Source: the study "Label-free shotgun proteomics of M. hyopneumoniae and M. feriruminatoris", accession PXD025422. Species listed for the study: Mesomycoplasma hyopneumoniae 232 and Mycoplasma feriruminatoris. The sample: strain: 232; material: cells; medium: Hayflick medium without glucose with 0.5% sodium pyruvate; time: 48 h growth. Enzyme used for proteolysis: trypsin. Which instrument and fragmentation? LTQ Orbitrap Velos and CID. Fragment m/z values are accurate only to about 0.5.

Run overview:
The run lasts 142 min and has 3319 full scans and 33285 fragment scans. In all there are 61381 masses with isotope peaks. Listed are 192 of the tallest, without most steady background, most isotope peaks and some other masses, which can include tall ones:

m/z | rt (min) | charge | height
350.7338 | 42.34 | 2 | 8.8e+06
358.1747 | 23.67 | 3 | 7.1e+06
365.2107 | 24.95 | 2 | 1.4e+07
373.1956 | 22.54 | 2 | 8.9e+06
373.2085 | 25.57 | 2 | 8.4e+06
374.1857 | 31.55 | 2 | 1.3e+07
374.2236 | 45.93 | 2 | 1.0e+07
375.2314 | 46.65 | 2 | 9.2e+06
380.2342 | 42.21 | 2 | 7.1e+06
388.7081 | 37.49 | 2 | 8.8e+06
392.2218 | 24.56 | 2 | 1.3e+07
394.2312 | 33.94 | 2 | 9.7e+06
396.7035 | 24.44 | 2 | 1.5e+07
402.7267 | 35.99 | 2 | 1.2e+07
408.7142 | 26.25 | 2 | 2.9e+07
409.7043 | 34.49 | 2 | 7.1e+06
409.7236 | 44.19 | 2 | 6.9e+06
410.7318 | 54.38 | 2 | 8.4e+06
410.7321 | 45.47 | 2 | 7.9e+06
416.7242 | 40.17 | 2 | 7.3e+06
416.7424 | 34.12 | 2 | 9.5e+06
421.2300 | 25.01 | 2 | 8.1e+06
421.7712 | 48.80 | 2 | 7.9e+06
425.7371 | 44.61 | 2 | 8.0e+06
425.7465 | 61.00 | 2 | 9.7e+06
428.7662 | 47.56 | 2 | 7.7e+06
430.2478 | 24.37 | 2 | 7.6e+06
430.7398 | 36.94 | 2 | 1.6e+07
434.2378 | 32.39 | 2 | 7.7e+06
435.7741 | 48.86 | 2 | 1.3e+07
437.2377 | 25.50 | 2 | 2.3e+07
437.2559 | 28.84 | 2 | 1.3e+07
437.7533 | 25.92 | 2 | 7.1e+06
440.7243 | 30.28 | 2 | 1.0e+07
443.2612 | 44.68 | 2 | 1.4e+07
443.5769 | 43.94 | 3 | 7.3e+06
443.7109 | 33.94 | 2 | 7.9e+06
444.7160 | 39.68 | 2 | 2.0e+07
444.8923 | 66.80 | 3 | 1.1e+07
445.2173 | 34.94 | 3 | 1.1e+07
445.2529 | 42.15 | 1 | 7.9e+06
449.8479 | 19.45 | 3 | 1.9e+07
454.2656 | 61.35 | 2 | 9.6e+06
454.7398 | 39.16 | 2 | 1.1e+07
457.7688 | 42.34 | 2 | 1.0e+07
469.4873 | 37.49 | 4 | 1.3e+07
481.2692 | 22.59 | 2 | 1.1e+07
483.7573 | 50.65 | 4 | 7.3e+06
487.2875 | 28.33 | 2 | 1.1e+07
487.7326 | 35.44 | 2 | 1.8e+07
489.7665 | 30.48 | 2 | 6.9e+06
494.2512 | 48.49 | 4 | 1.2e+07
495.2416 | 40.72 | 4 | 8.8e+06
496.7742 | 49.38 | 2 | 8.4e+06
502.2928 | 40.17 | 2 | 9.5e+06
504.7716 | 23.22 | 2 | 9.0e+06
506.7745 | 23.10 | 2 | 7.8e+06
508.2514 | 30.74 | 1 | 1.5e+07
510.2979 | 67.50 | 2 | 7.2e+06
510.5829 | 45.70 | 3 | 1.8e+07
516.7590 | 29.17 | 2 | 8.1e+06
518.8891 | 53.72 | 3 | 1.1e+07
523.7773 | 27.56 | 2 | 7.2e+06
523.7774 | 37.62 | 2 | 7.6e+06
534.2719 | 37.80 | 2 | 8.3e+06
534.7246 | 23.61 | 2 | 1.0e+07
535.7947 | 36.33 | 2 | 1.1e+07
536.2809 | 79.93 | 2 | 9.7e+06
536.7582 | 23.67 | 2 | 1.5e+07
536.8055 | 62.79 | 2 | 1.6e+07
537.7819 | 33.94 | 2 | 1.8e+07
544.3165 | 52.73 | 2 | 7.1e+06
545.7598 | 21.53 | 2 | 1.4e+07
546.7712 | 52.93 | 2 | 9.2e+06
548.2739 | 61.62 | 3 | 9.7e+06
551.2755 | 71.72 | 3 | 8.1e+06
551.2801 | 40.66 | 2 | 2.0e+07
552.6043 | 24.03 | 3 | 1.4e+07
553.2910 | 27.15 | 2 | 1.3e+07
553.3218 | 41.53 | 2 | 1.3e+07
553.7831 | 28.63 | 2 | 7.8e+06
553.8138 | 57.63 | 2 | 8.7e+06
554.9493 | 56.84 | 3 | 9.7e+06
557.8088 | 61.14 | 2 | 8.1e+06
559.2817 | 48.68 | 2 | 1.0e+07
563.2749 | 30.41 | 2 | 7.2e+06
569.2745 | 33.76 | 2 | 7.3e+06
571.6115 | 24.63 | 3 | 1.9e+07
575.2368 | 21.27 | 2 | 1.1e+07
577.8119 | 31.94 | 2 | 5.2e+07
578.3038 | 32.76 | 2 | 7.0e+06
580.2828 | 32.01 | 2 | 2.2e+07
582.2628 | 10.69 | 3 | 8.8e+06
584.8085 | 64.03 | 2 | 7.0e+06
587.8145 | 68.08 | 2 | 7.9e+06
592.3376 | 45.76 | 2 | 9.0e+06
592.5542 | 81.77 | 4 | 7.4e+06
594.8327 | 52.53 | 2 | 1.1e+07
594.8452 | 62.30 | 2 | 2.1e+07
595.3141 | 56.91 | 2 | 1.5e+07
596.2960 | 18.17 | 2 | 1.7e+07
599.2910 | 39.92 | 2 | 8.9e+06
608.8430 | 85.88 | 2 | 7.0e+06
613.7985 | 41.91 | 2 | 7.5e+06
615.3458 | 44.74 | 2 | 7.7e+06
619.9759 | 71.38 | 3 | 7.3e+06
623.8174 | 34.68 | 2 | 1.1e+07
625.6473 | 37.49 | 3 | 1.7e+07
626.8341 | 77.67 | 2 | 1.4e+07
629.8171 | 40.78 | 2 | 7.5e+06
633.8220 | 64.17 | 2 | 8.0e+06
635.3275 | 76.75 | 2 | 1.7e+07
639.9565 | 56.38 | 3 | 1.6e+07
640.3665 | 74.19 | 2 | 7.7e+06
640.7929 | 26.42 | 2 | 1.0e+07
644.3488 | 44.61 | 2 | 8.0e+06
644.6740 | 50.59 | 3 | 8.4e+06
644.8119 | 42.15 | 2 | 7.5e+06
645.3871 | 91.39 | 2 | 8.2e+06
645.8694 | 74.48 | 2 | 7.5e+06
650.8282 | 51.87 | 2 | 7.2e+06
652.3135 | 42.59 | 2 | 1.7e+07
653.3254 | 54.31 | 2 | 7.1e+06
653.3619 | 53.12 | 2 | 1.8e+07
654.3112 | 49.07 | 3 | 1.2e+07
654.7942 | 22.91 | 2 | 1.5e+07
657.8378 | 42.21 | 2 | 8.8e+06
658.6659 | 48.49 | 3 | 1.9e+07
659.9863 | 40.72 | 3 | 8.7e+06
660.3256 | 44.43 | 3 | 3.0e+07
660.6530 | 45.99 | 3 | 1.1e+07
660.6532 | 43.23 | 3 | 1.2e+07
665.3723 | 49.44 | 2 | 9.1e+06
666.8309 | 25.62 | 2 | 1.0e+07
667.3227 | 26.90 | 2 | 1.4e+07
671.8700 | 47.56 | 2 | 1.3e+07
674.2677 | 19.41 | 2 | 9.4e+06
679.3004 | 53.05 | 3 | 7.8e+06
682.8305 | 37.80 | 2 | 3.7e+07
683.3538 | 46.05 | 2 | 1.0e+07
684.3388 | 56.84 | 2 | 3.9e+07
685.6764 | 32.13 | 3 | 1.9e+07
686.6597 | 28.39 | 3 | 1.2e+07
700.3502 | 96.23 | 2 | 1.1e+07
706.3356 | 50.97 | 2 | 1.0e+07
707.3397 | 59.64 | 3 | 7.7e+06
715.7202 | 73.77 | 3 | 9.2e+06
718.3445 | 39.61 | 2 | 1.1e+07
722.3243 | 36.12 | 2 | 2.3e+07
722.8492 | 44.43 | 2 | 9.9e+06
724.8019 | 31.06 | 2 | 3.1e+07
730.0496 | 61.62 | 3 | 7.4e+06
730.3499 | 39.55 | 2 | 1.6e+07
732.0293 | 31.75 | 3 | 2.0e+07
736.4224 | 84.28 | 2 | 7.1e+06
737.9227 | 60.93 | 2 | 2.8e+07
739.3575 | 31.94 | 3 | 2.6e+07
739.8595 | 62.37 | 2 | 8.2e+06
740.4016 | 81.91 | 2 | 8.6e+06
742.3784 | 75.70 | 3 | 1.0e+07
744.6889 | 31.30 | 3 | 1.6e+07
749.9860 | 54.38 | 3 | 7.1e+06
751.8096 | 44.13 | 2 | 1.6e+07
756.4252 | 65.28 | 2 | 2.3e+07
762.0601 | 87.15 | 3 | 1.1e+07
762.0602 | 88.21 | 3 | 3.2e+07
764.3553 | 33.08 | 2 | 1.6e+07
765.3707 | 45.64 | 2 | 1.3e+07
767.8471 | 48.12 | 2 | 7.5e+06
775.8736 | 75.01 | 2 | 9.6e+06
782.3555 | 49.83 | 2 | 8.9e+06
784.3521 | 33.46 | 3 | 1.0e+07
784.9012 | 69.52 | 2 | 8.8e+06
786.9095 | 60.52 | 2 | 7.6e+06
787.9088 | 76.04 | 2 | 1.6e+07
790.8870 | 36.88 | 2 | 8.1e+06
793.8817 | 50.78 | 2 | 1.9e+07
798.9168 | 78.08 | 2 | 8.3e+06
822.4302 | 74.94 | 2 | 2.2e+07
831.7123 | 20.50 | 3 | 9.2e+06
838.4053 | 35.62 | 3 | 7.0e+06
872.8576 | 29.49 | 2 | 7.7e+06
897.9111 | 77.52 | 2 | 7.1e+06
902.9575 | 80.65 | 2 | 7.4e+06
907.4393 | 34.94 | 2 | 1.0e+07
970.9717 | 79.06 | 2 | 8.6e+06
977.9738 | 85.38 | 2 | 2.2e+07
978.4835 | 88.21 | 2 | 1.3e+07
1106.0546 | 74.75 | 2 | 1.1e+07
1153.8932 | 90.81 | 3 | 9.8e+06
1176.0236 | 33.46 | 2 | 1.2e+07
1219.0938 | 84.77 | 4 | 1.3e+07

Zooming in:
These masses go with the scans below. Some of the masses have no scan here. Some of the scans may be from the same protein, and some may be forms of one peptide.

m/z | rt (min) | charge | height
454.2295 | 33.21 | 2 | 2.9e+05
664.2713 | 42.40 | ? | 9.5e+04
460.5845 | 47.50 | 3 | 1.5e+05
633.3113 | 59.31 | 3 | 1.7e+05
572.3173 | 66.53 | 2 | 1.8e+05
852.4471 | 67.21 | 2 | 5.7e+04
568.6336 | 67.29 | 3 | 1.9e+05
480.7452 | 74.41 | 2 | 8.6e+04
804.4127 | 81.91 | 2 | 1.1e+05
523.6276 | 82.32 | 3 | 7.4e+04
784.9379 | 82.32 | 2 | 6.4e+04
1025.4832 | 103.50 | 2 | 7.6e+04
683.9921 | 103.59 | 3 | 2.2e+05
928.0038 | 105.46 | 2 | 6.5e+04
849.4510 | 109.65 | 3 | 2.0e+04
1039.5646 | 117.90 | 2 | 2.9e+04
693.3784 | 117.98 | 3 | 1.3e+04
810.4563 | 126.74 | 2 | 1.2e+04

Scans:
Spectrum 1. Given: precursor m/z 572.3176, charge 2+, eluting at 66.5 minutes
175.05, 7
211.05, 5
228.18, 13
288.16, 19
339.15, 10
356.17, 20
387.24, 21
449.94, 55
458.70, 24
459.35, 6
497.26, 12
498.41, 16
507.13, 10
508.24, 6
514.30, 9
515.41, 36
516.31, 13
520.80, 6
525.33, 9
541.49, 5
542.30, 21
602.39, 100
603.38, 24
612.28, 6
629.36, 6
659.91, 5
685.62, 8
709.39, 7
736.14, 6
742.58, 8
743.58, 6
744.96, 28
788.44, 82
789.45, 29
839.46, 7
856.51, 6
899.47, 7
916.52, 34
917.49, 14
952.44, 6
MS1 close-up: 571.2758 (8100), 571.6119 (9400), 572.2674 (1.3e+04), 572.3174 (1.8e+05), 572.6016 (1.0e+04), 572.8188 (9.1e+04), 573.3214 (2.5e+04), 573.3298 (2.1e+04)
Fragment ions:
175.05,y1
288.16,y2
387.24,y3
515.41,y4
602.39,y5
788.44,y6
916.52,y7
458.70,y7(2+)
228.18,b2
356.17,b3
542.30,b4
629.36,b5
856.51,b7
498.41,y4-17
899.47,y7-17
449.94,y7-18(2+)
211.05,b2-17
339.15,b3-17
525.33,b4-17
612.28,b5-17
839.46,b7-17
952.44,b8-17
514.30,a4
516.31,y4+i
603.38,y5+i
789.45,y6+i
917.49,y7+i
Best hit: LNQWSQVLR (99%)
Source protein: Proline--tRNA ligase (proS, Q600Q7, Mesomycoplasma hyopneumoniae)

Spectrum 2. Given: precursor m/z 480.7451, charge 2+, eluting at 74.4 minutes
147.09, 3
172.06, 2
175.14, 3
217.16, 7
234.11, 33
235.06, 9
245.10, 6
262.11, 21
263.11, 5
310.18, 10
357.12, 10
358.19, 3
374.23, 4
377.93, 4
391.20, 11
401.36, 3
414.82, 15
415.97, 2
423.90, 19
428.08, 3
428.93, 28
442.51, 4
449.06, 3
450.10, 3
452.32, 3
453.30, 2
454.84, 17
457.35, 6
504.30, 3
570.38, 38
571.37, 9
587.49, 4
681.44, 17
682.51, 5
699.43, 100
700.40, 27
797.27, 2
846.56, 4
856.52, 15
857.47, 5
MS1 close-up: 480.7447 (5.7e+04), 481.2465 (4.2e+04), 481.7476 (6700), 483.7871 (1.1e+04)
Fragment ions:
147.09,y1
310.18,y2
457.35,y3
570.38,y4
699.43,y5
846.56,y6
423.90,y6(2+)
262.11,b2
391.20,b3
504.30,b4
681.44,y5-18
414.82,y6-18(2+)
245.10,b2-17
374.23,b3-17
234.11,a2
571.37,y4+i
682.51,y5-18+i
700.40,y5+i
Best hit: NFEIFYK (99%)
Source protein: Proline--tRNA ligase (proS, Q600Q7, Mesomycoplasma hyopneumoniae)

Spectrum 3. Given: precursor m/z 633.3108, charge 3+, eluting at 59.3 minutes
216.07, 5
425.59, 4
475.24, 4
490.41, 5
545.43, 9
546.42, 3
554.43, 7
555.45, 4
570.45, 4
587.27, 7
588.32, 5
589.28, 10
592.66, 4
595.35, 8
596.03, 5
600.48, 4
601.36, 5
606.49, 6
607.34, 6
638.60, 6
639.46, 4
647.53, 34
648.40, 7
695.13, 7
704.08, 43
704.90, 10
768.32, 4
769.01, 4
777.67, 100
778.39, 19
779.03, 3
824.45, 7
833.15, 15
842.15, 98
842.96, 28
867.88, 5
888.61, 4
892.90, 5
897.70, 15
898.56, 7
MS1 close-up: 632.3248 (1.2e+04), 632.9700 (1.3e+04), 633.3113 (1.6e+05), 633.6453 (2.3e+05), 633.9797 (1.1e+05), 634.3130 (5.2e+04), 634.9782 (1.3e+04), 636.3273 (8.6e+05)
Fragment ions:
490.41,y9(2+)
554.43,y10(2+)
647.53,y11(2+)
704.08,y12(2+)
777.67,y13(2+)
842.15,y14(2+)
545.43,y10-18(2+)
475.24,b4-17
587.27,b5-18
833.15,b14(2+) or y14-18(2+)
Best hit: NTEFLWQEGHTIHASK (99%)
Source protein: Proline--tRNA ligase (proS, Q600Q7, Mesomycoplasma hyopneumoniae)

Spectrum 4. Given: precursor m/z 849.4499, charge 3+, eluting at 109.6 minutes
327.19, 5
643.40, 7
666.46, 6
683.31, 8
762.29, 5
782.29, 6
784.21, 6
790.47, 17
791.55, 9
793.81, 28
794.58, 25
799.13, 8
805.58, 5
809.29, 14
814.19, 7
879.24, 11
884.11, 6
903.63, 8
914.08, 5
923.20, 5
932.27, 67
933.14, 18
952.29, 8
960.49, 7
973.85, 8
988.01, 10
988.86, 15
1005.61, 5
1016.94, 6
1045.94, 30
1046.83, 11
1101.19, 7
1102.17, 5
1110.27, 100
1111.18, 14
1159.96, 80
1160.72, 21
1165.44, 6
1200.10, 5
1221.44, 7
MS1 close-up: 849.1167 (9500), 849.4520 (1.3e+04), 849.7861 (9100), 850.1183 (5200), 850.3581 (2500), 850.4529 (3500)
Fragment ions:
643.40,y5
790.47,y6
903.63,y7
793.81,y13(2+)
932.27,y15(2+)
988.86,y16(2+)
1045.94,y17(2+)
1110.27,y18(2+)
1159.96,y19(2+)
327.19,b3
683.31,b6
952.29,b16(2+)
988.01,b17(2+)
1200.10,b20(2+)
923.20,y15-18(2+)
1101.19,y18-18(2+)
666.46,b6-17
791.55,y6+i
Best hit: NLVENIYIRPTSELLFADYFK at M+1 (85%) / NLVEN(+0.98)IYIRPTSELLFADYFK (15%)
Either deamidation, or the instrument picked a heavier isotope.
Source protein: Proline--tRNA ligase (proS, Q600Q7, Mesomycoplasma hyopneumoniae)

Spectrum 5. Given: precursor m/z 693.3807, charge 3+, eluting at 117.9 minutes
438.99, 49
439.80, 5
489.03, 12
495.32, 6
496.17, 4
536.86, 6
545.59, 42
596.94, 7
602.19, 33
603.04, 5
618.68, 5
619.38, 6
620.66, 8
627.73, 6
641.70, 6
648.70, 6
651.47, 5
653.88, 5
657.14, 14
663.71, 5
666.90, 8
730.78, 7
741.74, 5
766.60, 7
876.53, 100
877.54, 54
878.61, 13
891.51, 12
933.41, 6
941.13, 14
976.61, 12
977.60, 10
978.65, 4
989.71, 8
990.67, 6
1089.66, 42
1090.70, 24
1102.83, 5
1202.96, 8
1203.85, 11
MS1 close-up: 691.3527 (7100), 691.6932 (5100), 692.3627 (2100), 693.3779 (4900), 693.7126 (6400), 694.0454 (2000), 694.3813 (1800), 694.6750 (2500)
Fragment ions:
651.47,y5
876.53,y7
438.99,y7(2+)
989.71,y8
495.32,y8(2+)
1102.83,y9
657.14,y11(2+)
730.78,y12(2+)
619.38,b5
766.60,b6
976.61,b8
489.03,b8(2+)
1089.66,b9
545.59,b9(2+)
1202.96,b10
602.19,b10(2+)
641.70,b11-18(2+)
877.54,y7+i
990.67,y8+i
1090.70,b9+i
Best hit: IENVYFPLLIPQDFIEK (90%)
Source protein: Proline--tRNA ligase (proS, Q600Q7, Mesomycoplasma hyopneumoniae)

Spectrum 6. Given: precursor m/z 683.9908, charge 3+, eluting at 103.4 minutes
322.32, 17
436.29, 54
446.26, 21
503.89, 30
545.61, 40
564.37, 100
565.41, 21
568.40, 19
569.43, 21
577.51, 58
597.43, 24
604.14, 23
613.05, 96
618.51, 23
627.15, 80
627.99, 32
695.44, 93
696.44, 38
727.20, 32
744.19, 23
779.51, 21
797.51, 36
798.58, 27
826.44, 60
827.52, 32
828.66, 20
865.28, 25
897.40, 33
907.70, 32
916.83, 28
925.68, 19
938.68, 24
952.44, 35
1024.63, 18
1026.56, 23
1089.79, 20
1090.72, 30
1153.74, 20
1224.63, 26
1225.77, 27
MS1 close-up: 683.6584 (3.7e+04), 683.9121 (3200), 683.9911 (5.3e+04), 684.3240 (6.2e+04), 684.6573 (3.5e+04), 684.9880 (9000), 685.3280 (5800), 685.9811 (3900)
Fragment ions:
322.32,y2
436.29,y3
564.37,y4
826.44,y6
897.40,y7
1026.56,y8
916.83,y16(2+)
952.44,y17(2+)
446.26,b5
1024.63,b10
1153.74,b11
577.51,b11(2+)
1224.63,b12
613.05,b12(2+)
744.19,b14(2+)
865.28,b16(2+)
938.68,b17(2+)
503.89,b10-18(2+)
568.40,b11-18(2+)
604.14,b12-18(2+)
695.44,y5 or y11(2+)
565.41,y4+i
827.52,y6+i
Best hit: FAGAVNTYTVEAMMQNFR (99%)
Source protein: Proline--tRNA ligase (proS, Q600Q7, Mesomycoplasma hyopneumoniae)

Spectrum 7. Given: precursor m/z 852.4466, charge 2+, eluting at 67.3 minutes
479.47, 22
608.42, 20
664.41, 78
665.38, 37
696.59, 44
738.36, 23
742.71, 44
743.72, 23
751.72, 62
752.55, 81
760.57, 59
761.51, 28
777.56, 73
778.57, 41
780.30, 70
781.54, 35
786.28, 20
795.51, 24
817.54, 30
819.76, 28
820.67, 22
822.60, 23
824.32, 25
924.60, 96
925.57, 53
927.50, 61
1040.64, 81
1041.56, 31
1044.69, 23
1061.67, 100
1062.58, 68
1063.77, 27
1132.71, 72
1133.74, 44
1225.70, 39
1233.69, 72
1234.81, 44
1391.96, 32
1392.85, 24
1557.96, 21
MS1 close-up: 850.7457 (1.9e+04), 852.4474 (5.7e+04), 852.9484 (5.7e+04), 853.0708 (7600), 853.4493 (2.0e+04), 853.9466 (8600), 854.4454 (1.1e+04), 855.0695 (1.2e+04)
Fragment ions:
479.47,y4
664.41,y6
777.56,y7
924.60,y8
1061.67,y9
1132.71,y10
1233.69,y11
1391.96,y13
696.59,y13(2+)
760.57,y14(2+)
927.50,b9
1040.64,b10
1225.70,b12
1557.96,b15
1044.69,y9-17
608.42,y11-18(2+)
665.38,y6+i
778.57,y7+i
925.57,y8+i
1041.56,b10+i
1062.58,y9+i
1133.74,y10+i
1234.81,y11+i
1392.85,y13+i
Best hit: ALQSATAHFLGQNFAK (99%)
Source protein: Proline--tRNA ligase (proS, Q600Q7, Mesomycoplasma hyopneumoniae)

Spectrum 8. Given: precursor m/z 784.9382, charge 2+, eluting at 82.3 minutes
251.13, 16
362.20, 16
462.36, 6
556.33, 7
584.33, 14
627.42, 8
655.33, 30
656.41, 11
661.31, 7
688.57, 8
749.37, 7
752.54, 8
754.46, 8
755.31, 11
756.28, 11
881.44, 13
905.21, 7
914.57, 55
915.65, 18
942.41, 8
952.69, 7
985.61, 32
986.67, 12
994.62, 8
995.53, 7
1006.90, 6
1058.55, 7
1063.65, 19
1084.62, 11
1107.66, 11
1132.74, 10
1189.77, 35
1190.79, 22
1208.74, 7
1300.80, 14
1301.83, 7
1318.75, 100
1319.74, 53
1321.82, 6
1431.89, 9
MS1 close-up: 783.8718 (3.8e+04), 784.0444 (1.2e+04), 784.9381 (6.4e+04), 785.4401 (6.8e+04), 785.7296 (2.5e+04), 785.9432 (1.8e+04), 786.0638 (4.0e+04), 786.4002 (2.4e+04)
Fragment ions:
462.36,y4
688.57,y6
914.57,y8
985.61,y9
1132.74,y10
1189.77,y11
1318.75,y12
1431.89,y13
251.13,b2
584.33,b5
655.33,b6
752.54,b7
881.44,b8
994.62,b9
1107.66,b10
1208.74,b11
1321.82,b12
661.31,b12(2+)
1300.80,y12-18
362.20,b3-18
556.33,a5
627.42,a6
656.41,b6+i
915.65,y8+i
986.67,y9+i
1190.79,y11+i
1319.74,y12+i
Best hit: HIEGFAPELLTITK (99%)
Source protein: Proline--tRNA ligase (proS, Q600Q7, Mesomycoplasma hyopneumoniae)

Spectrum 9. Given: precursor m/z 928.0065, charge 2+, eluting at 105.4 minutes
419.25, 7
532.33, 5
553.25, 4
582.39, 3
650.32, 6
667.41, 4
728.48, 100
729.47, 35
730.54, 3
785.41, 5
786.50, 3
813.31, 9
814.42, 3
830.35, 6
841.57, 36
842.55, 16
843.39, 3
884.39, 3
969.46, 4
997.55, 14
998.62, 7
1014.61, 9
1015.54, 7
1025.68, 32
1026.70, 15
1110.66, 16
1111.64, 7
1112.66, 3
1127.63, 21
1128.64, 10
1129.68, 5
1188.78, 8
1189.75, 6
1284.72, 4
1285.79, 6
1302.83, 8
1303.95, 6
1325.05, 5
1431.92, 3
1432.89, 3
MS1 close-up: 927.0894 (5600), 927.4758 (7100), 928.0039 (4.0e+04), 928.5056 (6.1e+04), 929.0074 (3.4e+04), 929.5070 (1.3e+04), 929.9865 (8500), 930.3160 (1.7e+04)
Fragment ions:
419.25,y4
532.33,y5
728.48,y7
841.57,y8
1025.68,y10
1188.78,y11
1302.83,y12
1431.92,y13
553.25,b4
667.41,b5
830.35,b6
1014.61,b8
1127.63,b9
1284.72,y12-18
1285.79,y12-17
650.32,b5-17
813.31,b6-17
997.55,b8-17
1110.66,b9-17
729.47,y7+i
814.42,b6-17+i
842.55,y8+i
998.62,b8-17+i
1015.54,b8+i
1026.70,y10+i
1111.64,b9-17+i
1128.64,b9+i
1189.75,y11+i
1303.95,y12+i
1432.89,y13+i
Best hit: YFLENYLAIPVISGQK (99%)
Source protein: Proline--tRNA ligase (proS, Q600Q7, Mesomycoplasma hyopneumoniae)

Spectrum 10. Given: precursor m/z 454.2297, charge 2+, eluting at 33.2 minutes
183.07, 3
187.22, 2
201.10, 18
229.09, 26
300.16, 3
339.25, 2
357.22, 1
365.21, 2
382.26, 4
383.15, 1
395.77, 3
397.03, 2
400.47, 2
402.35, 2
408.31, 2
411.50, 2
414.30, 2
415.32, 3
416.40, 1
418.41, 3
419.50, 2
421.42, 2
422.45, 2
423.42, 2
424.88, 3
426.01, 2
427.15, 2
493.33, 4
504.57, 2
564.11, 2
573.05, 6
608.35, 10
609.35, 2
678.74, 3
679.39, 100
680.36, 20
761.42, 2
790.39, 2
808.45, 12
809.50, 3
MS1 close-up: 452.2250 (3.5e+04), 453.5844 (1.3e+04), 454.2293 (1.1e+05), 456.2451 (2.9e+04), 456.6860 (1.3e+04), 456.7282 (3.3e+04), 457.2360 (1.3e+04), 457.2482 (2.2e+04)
Fragment ions:
365.21,y3
493.33,y4
608.35,y5
679.39,y6
808.45,y7
229.09,b2
300.16,b3
415.32,b4
761.42,b7
790.39,y7-18
395.77,y7-18(2+)
201.10,a2 or y2-17
609.35,y5+i
680.36,y6+i
809.50,y7+i
Best hit: VEADQFAK (99%)
Source protein: Proline--tRNA ligase (proS, Q600Q7, Mesomycoplasma hyopneumoniae)

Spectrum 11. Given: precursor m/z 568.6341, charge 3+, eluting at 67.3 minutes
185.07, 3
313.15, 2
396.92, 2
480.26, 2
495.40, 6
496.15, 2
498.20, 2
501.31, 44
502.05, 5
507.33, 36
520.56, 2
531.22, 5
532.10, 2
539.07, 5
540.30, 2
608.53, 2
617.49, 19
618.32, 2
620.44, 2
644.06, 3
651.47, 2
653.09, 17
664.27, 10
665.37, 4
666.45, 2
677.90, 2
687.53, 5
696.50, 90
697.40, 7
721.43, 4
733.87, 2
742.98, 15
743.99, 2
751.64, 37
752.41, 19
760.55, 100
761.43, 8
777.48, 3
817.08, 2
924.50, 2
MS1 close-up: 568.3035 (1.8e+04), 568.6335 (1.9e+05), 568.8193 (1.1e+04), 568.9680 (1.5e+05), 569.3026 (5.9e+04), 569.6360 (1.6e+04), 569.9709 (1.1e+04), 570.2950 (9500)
The same neutral mass as scan 7, in a different charge state and at about the same time. Recurring here: that scan's y6, y7, y8, y13(2+) and y14(2+).
Fragment ions:
664.27,y6
777.48,y7
924.50,y8
531.22,y9(2+)
617.49,y11(2+)
653.09,y12(2+)
696.50,y13(2+)
760.55,y14(2+)
507.33,y14(3+)
185.07,b2
313.15,b3
687.53,y13-18(2+)
665.37,y6+i
Best hit: ALQSATAHFLGQNFAK (99%)
Source protein: Proline--tRNA ligase (proS, Q600Q7, Mesomycoplasma hyopneumoniae)

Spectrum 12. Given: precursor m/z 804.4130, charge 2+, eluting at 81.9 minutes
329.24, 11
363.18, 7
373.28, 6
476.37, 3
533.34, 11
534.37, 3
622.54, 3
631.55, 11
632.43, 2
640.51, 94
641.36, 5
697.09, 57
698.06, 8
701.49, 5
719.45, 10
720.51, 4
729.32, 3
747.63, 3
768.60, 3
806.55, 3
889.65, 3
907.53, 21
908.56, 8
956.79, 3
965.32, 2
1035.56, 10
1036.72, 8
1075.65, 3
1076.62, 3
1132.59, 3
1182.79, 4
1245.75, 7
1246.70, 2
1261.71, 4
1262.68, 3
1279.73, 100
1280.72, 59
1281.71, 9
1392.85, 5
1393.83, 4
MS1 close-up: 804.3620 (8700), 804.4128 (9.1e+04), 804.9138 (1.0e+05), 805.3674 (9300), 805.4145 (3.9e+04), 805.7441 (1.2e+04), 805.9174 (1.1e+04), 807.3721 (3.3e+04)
Fragment ions:
363.18,y3
476.37,y4
533.34,y5
719.45,y6
806.55,y7
907.53,y8
1035.56,y9
1182.79,y10
1279.73,y11
640.51,y11(2+)
1392.85,y12
697.09,y12(2+)
329.24,b3
1075.65,b9
1132.59,b10
1245.75,b11
1261.71,y11-18
631.55,y11-18(2+)
534.37,y5+i
720.51,y6+i
908.56,y8+i
1036.72,y9+i
1246.70,b11+i
1280.72,y11+i
1393.83,y12+i
Best hit: SQIPFQTSWGLSTR (99%)
Source protein: Proline--tRNA ligase (proS, Q600Q7, Mesomycoplasma hyopneumoniae)

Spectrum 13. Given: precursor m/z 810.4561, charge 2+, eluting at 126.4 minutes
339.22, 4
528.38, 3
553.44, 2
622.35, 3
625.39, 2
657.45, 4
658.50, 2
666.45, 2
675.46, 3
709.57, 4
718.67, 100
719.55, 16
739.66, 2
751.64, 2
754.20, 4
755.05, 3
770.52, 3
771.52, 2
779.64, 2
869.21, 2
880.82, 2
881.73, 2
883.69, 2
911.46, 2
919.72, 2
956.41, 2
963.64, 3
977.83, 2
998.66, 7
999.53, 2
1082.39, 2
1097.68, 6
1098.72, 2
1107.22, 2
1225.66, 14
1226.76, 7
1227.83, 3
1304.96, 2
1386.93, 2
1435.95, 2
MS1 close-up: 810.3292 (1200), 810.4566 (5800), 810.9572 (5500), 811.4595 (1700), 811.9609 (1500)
Fragment ions:
528.38,y4
657.45,y5
770.52,y6
883.69,y7
998.66,y8
1097.68,y9
1225.66,y10
718.67,y12(2+)
754.20,y13(2+)
622.35,b6
963.64,b9
1386.93,b12
999.53,y8+i
1098.72,y9+i
1226.76,y10+i
Best hit: IAPIQVDILEFFSK (99%)
Source protein: Proline--tRNA ligase (proS, Q600Q7, Mesomycoplasma hyopneumoniae)

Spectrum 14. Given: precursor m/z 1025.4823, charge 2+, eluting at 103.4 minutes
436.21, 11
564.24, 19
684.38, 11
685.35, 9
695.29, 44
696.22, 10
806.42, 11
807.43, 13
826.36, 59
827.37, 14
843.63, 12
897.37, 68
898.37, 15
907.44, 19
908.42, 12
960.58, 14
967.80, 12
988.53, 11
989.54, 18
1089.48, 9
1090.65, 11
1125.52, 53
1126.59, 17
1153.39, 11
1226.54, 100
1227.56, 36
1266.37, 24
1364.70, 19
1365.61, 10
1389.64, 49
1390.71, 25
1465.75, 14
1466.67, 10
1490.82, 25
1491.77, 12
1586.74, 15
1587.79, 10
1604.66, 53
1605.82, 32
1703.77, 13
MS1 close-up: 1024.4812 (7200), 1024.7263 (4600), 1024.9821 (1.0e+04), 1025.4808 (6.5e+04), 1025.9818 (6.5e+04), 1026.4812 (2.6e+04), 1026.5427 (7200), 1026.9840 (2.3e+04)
Same neutral mass as scan 6, in a different charge state and at about the same time. Shared peaks include that scan's b11, y3, y4, y6 and y7.
Fragment ions:
436.21,y3
564.24,y4
695.29,y5
826.36,y6
897.37,y7
1125.52,y9
1226.54,y10
1389.64,y11
1490.82,y12
1604.66,y13
1703.77,y14
1153.39,b11
806.42,b8-18
807.43,b8-17
907.44,b9-18
1586.74,y13-18 or a15
696.22,y5+i
827.37,y6+i
898.37,y7+i
1126.59,y9+i
1227.56,y10+i
1390.71,y11+i
1491.77,y12+i
1605.82,y13+i
Best hit: FAGAVNTYTVEAMMQNFR (99%)
Source protein: Proline--tRNA ligase (proS, Q600Q7, Mesomycoplasma hyopneumoniae)

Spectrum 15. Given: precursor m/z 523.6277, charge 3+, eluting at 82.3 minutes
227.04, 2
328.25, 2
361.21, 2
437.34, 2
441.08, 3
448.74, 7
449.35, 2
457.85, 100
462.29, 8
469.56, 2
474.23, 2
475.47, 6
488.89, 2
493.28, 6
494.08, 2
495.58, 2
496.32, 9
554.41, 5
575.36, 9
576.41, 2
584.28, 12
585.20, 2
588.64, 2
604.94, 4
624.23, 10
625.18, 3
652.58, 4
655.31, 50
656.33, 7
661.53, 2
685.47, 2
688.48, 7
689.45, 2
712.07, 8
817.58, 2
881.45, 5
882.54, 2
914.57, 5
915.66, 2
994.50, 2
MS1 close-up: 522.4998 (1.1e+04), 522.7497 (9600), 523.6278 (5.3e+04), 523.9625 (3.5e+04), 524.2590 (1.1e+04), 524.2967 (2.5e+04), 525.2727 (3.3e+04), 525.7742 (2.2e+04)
The same neutral mass as scan 8, in a different charge state and at about the same time. Shared peaks include scan 8's b5, b6, b8, b9, y4, y6 and y8.
Fragment ions:
361.21,y3
462.29,y4
575.36,y5
688.48,y6
817.58,y7
914.57,y8
457.85,y8(2+)
493.28,y9(2+)
584.28,b5
655.31,b6
328.25,b6(2+)
881.45,b8
994.50,b9
554.41,b10(2+)
604.94,b11(2+)
712.07,b13(2+)
448.74,y8-18(2+)
576.41,y5+i
585.20,b5+i
656.33,b6+i
689.45,y6+i
882.54,b8+i
915.66,y8+i
Best hit: HIEGFAPELLTITK (99%)
Source protein: Proline--tRNA ligase (proS, Q600Q7, Mesomycoplasma hyopneumoniae)

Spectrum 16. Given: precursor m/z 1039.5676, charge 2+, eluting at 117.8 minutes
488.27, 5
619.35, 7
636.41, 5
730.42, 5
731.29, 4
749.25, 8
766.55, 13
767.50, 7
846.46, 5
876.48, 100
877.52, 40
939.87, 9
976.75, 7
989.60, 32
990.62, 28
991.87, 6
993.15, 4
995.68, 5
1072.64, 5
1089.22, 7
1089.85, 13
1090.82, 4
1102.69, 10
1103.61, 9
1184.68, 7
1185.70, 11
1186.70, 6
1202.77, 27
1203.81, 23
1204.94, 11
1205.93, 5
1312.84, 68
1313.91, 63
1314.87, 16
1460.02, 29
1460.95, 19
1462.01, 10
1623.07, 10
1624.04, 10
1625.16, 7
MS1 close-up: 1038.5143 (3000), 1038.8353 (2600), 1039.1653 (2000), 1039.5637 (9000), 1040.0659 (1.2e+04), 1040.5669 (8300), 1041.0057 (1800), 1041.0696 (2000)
Same neutral mass as scan 5, at another charge and at about the same time. The peaks in common include scan 5's b6, b8, b9, b10, y7, y8, y9 and y12(2+).
Fragment ions:
876.48,y7
989.60,y8
1102.69,y9
1312.84,y11
1460.02,y12
730.42,y12(2+)
1623.07,y13
619.35,b5
766.55,b6
976.75,b8
1089.85,b9
1202.77,b10
749.25,b6-17
846.46,b7-17
1072.64,b9-17
1184.68,b10-18
1185.70,b10-17
767.50,b6+i
877.52,y7+i
1090.82,b9+i
1186.70,b10-17+i
1203.81,b10+i
1313.91,y11+i
1460.95,y12+i
1624.04,y13+i
Best hit: IENVYFPLLIPQDFIEK (90%)
Source protein: Proline--tRNA ligase (proS, Q600Q7, Mesomycoplasma hyopneumoniae)

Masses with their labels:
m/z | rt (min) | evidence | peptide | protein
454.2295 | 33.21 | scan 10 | VEADQFAK | proS
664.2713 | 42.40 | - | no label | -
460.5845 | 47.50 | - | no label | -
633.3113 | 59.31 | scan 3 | NTEFLWQEGHTIHASK | proS
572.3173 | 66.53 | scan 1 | LNQWSQVLR | proS
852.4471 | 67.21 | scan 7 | ALQSATAHFLGQNFAK | proS
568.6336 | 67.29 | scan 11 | ALQSATAHFLGQNFAK | proS
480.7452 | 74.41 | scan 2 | NFEIFYK | proS
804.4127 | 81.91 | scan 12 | SQIPFQTSWGLSTR | proS
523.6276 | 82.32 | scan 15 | HIEGFAPELLTITK | proS
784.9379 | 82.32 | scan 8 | HIEGFAPELLTITK | proS
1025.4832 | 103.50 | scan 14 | FAGAVNTYTVEAMMQNFR | proS
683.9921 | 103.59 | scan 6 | FAGAVNTYTVEAMMQNFR | proS
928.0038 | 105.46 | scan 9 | YFLENYLAIPVISGQK | proS
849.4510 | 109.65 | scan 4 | NLVENIYIRPTSELLFADYFK at M+1 | proS
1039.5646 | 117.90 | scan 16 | IENVYFPLLIPQDFIEK | proS
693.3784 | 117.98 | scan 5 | IENVYFPLLIPQDFIEK | proS
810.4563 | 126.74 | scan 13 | IAPIQVDILEFFSK | proS

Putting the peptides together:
- Scans 1, 2, 3, 4, 5, 6, 7, 8, 9, 10, 11, 12, 13, 14, 15 and 16: 12 peptides of Proline--tRNA ligase (proS, Q600Q7, Mesomycoplasma hyopneumoniae). These scans cover residues 63-79, 83-96, 101-121, 134-142, 153-176, 184-199, 205-245, 251-264 and 285-298 of its 479 residues.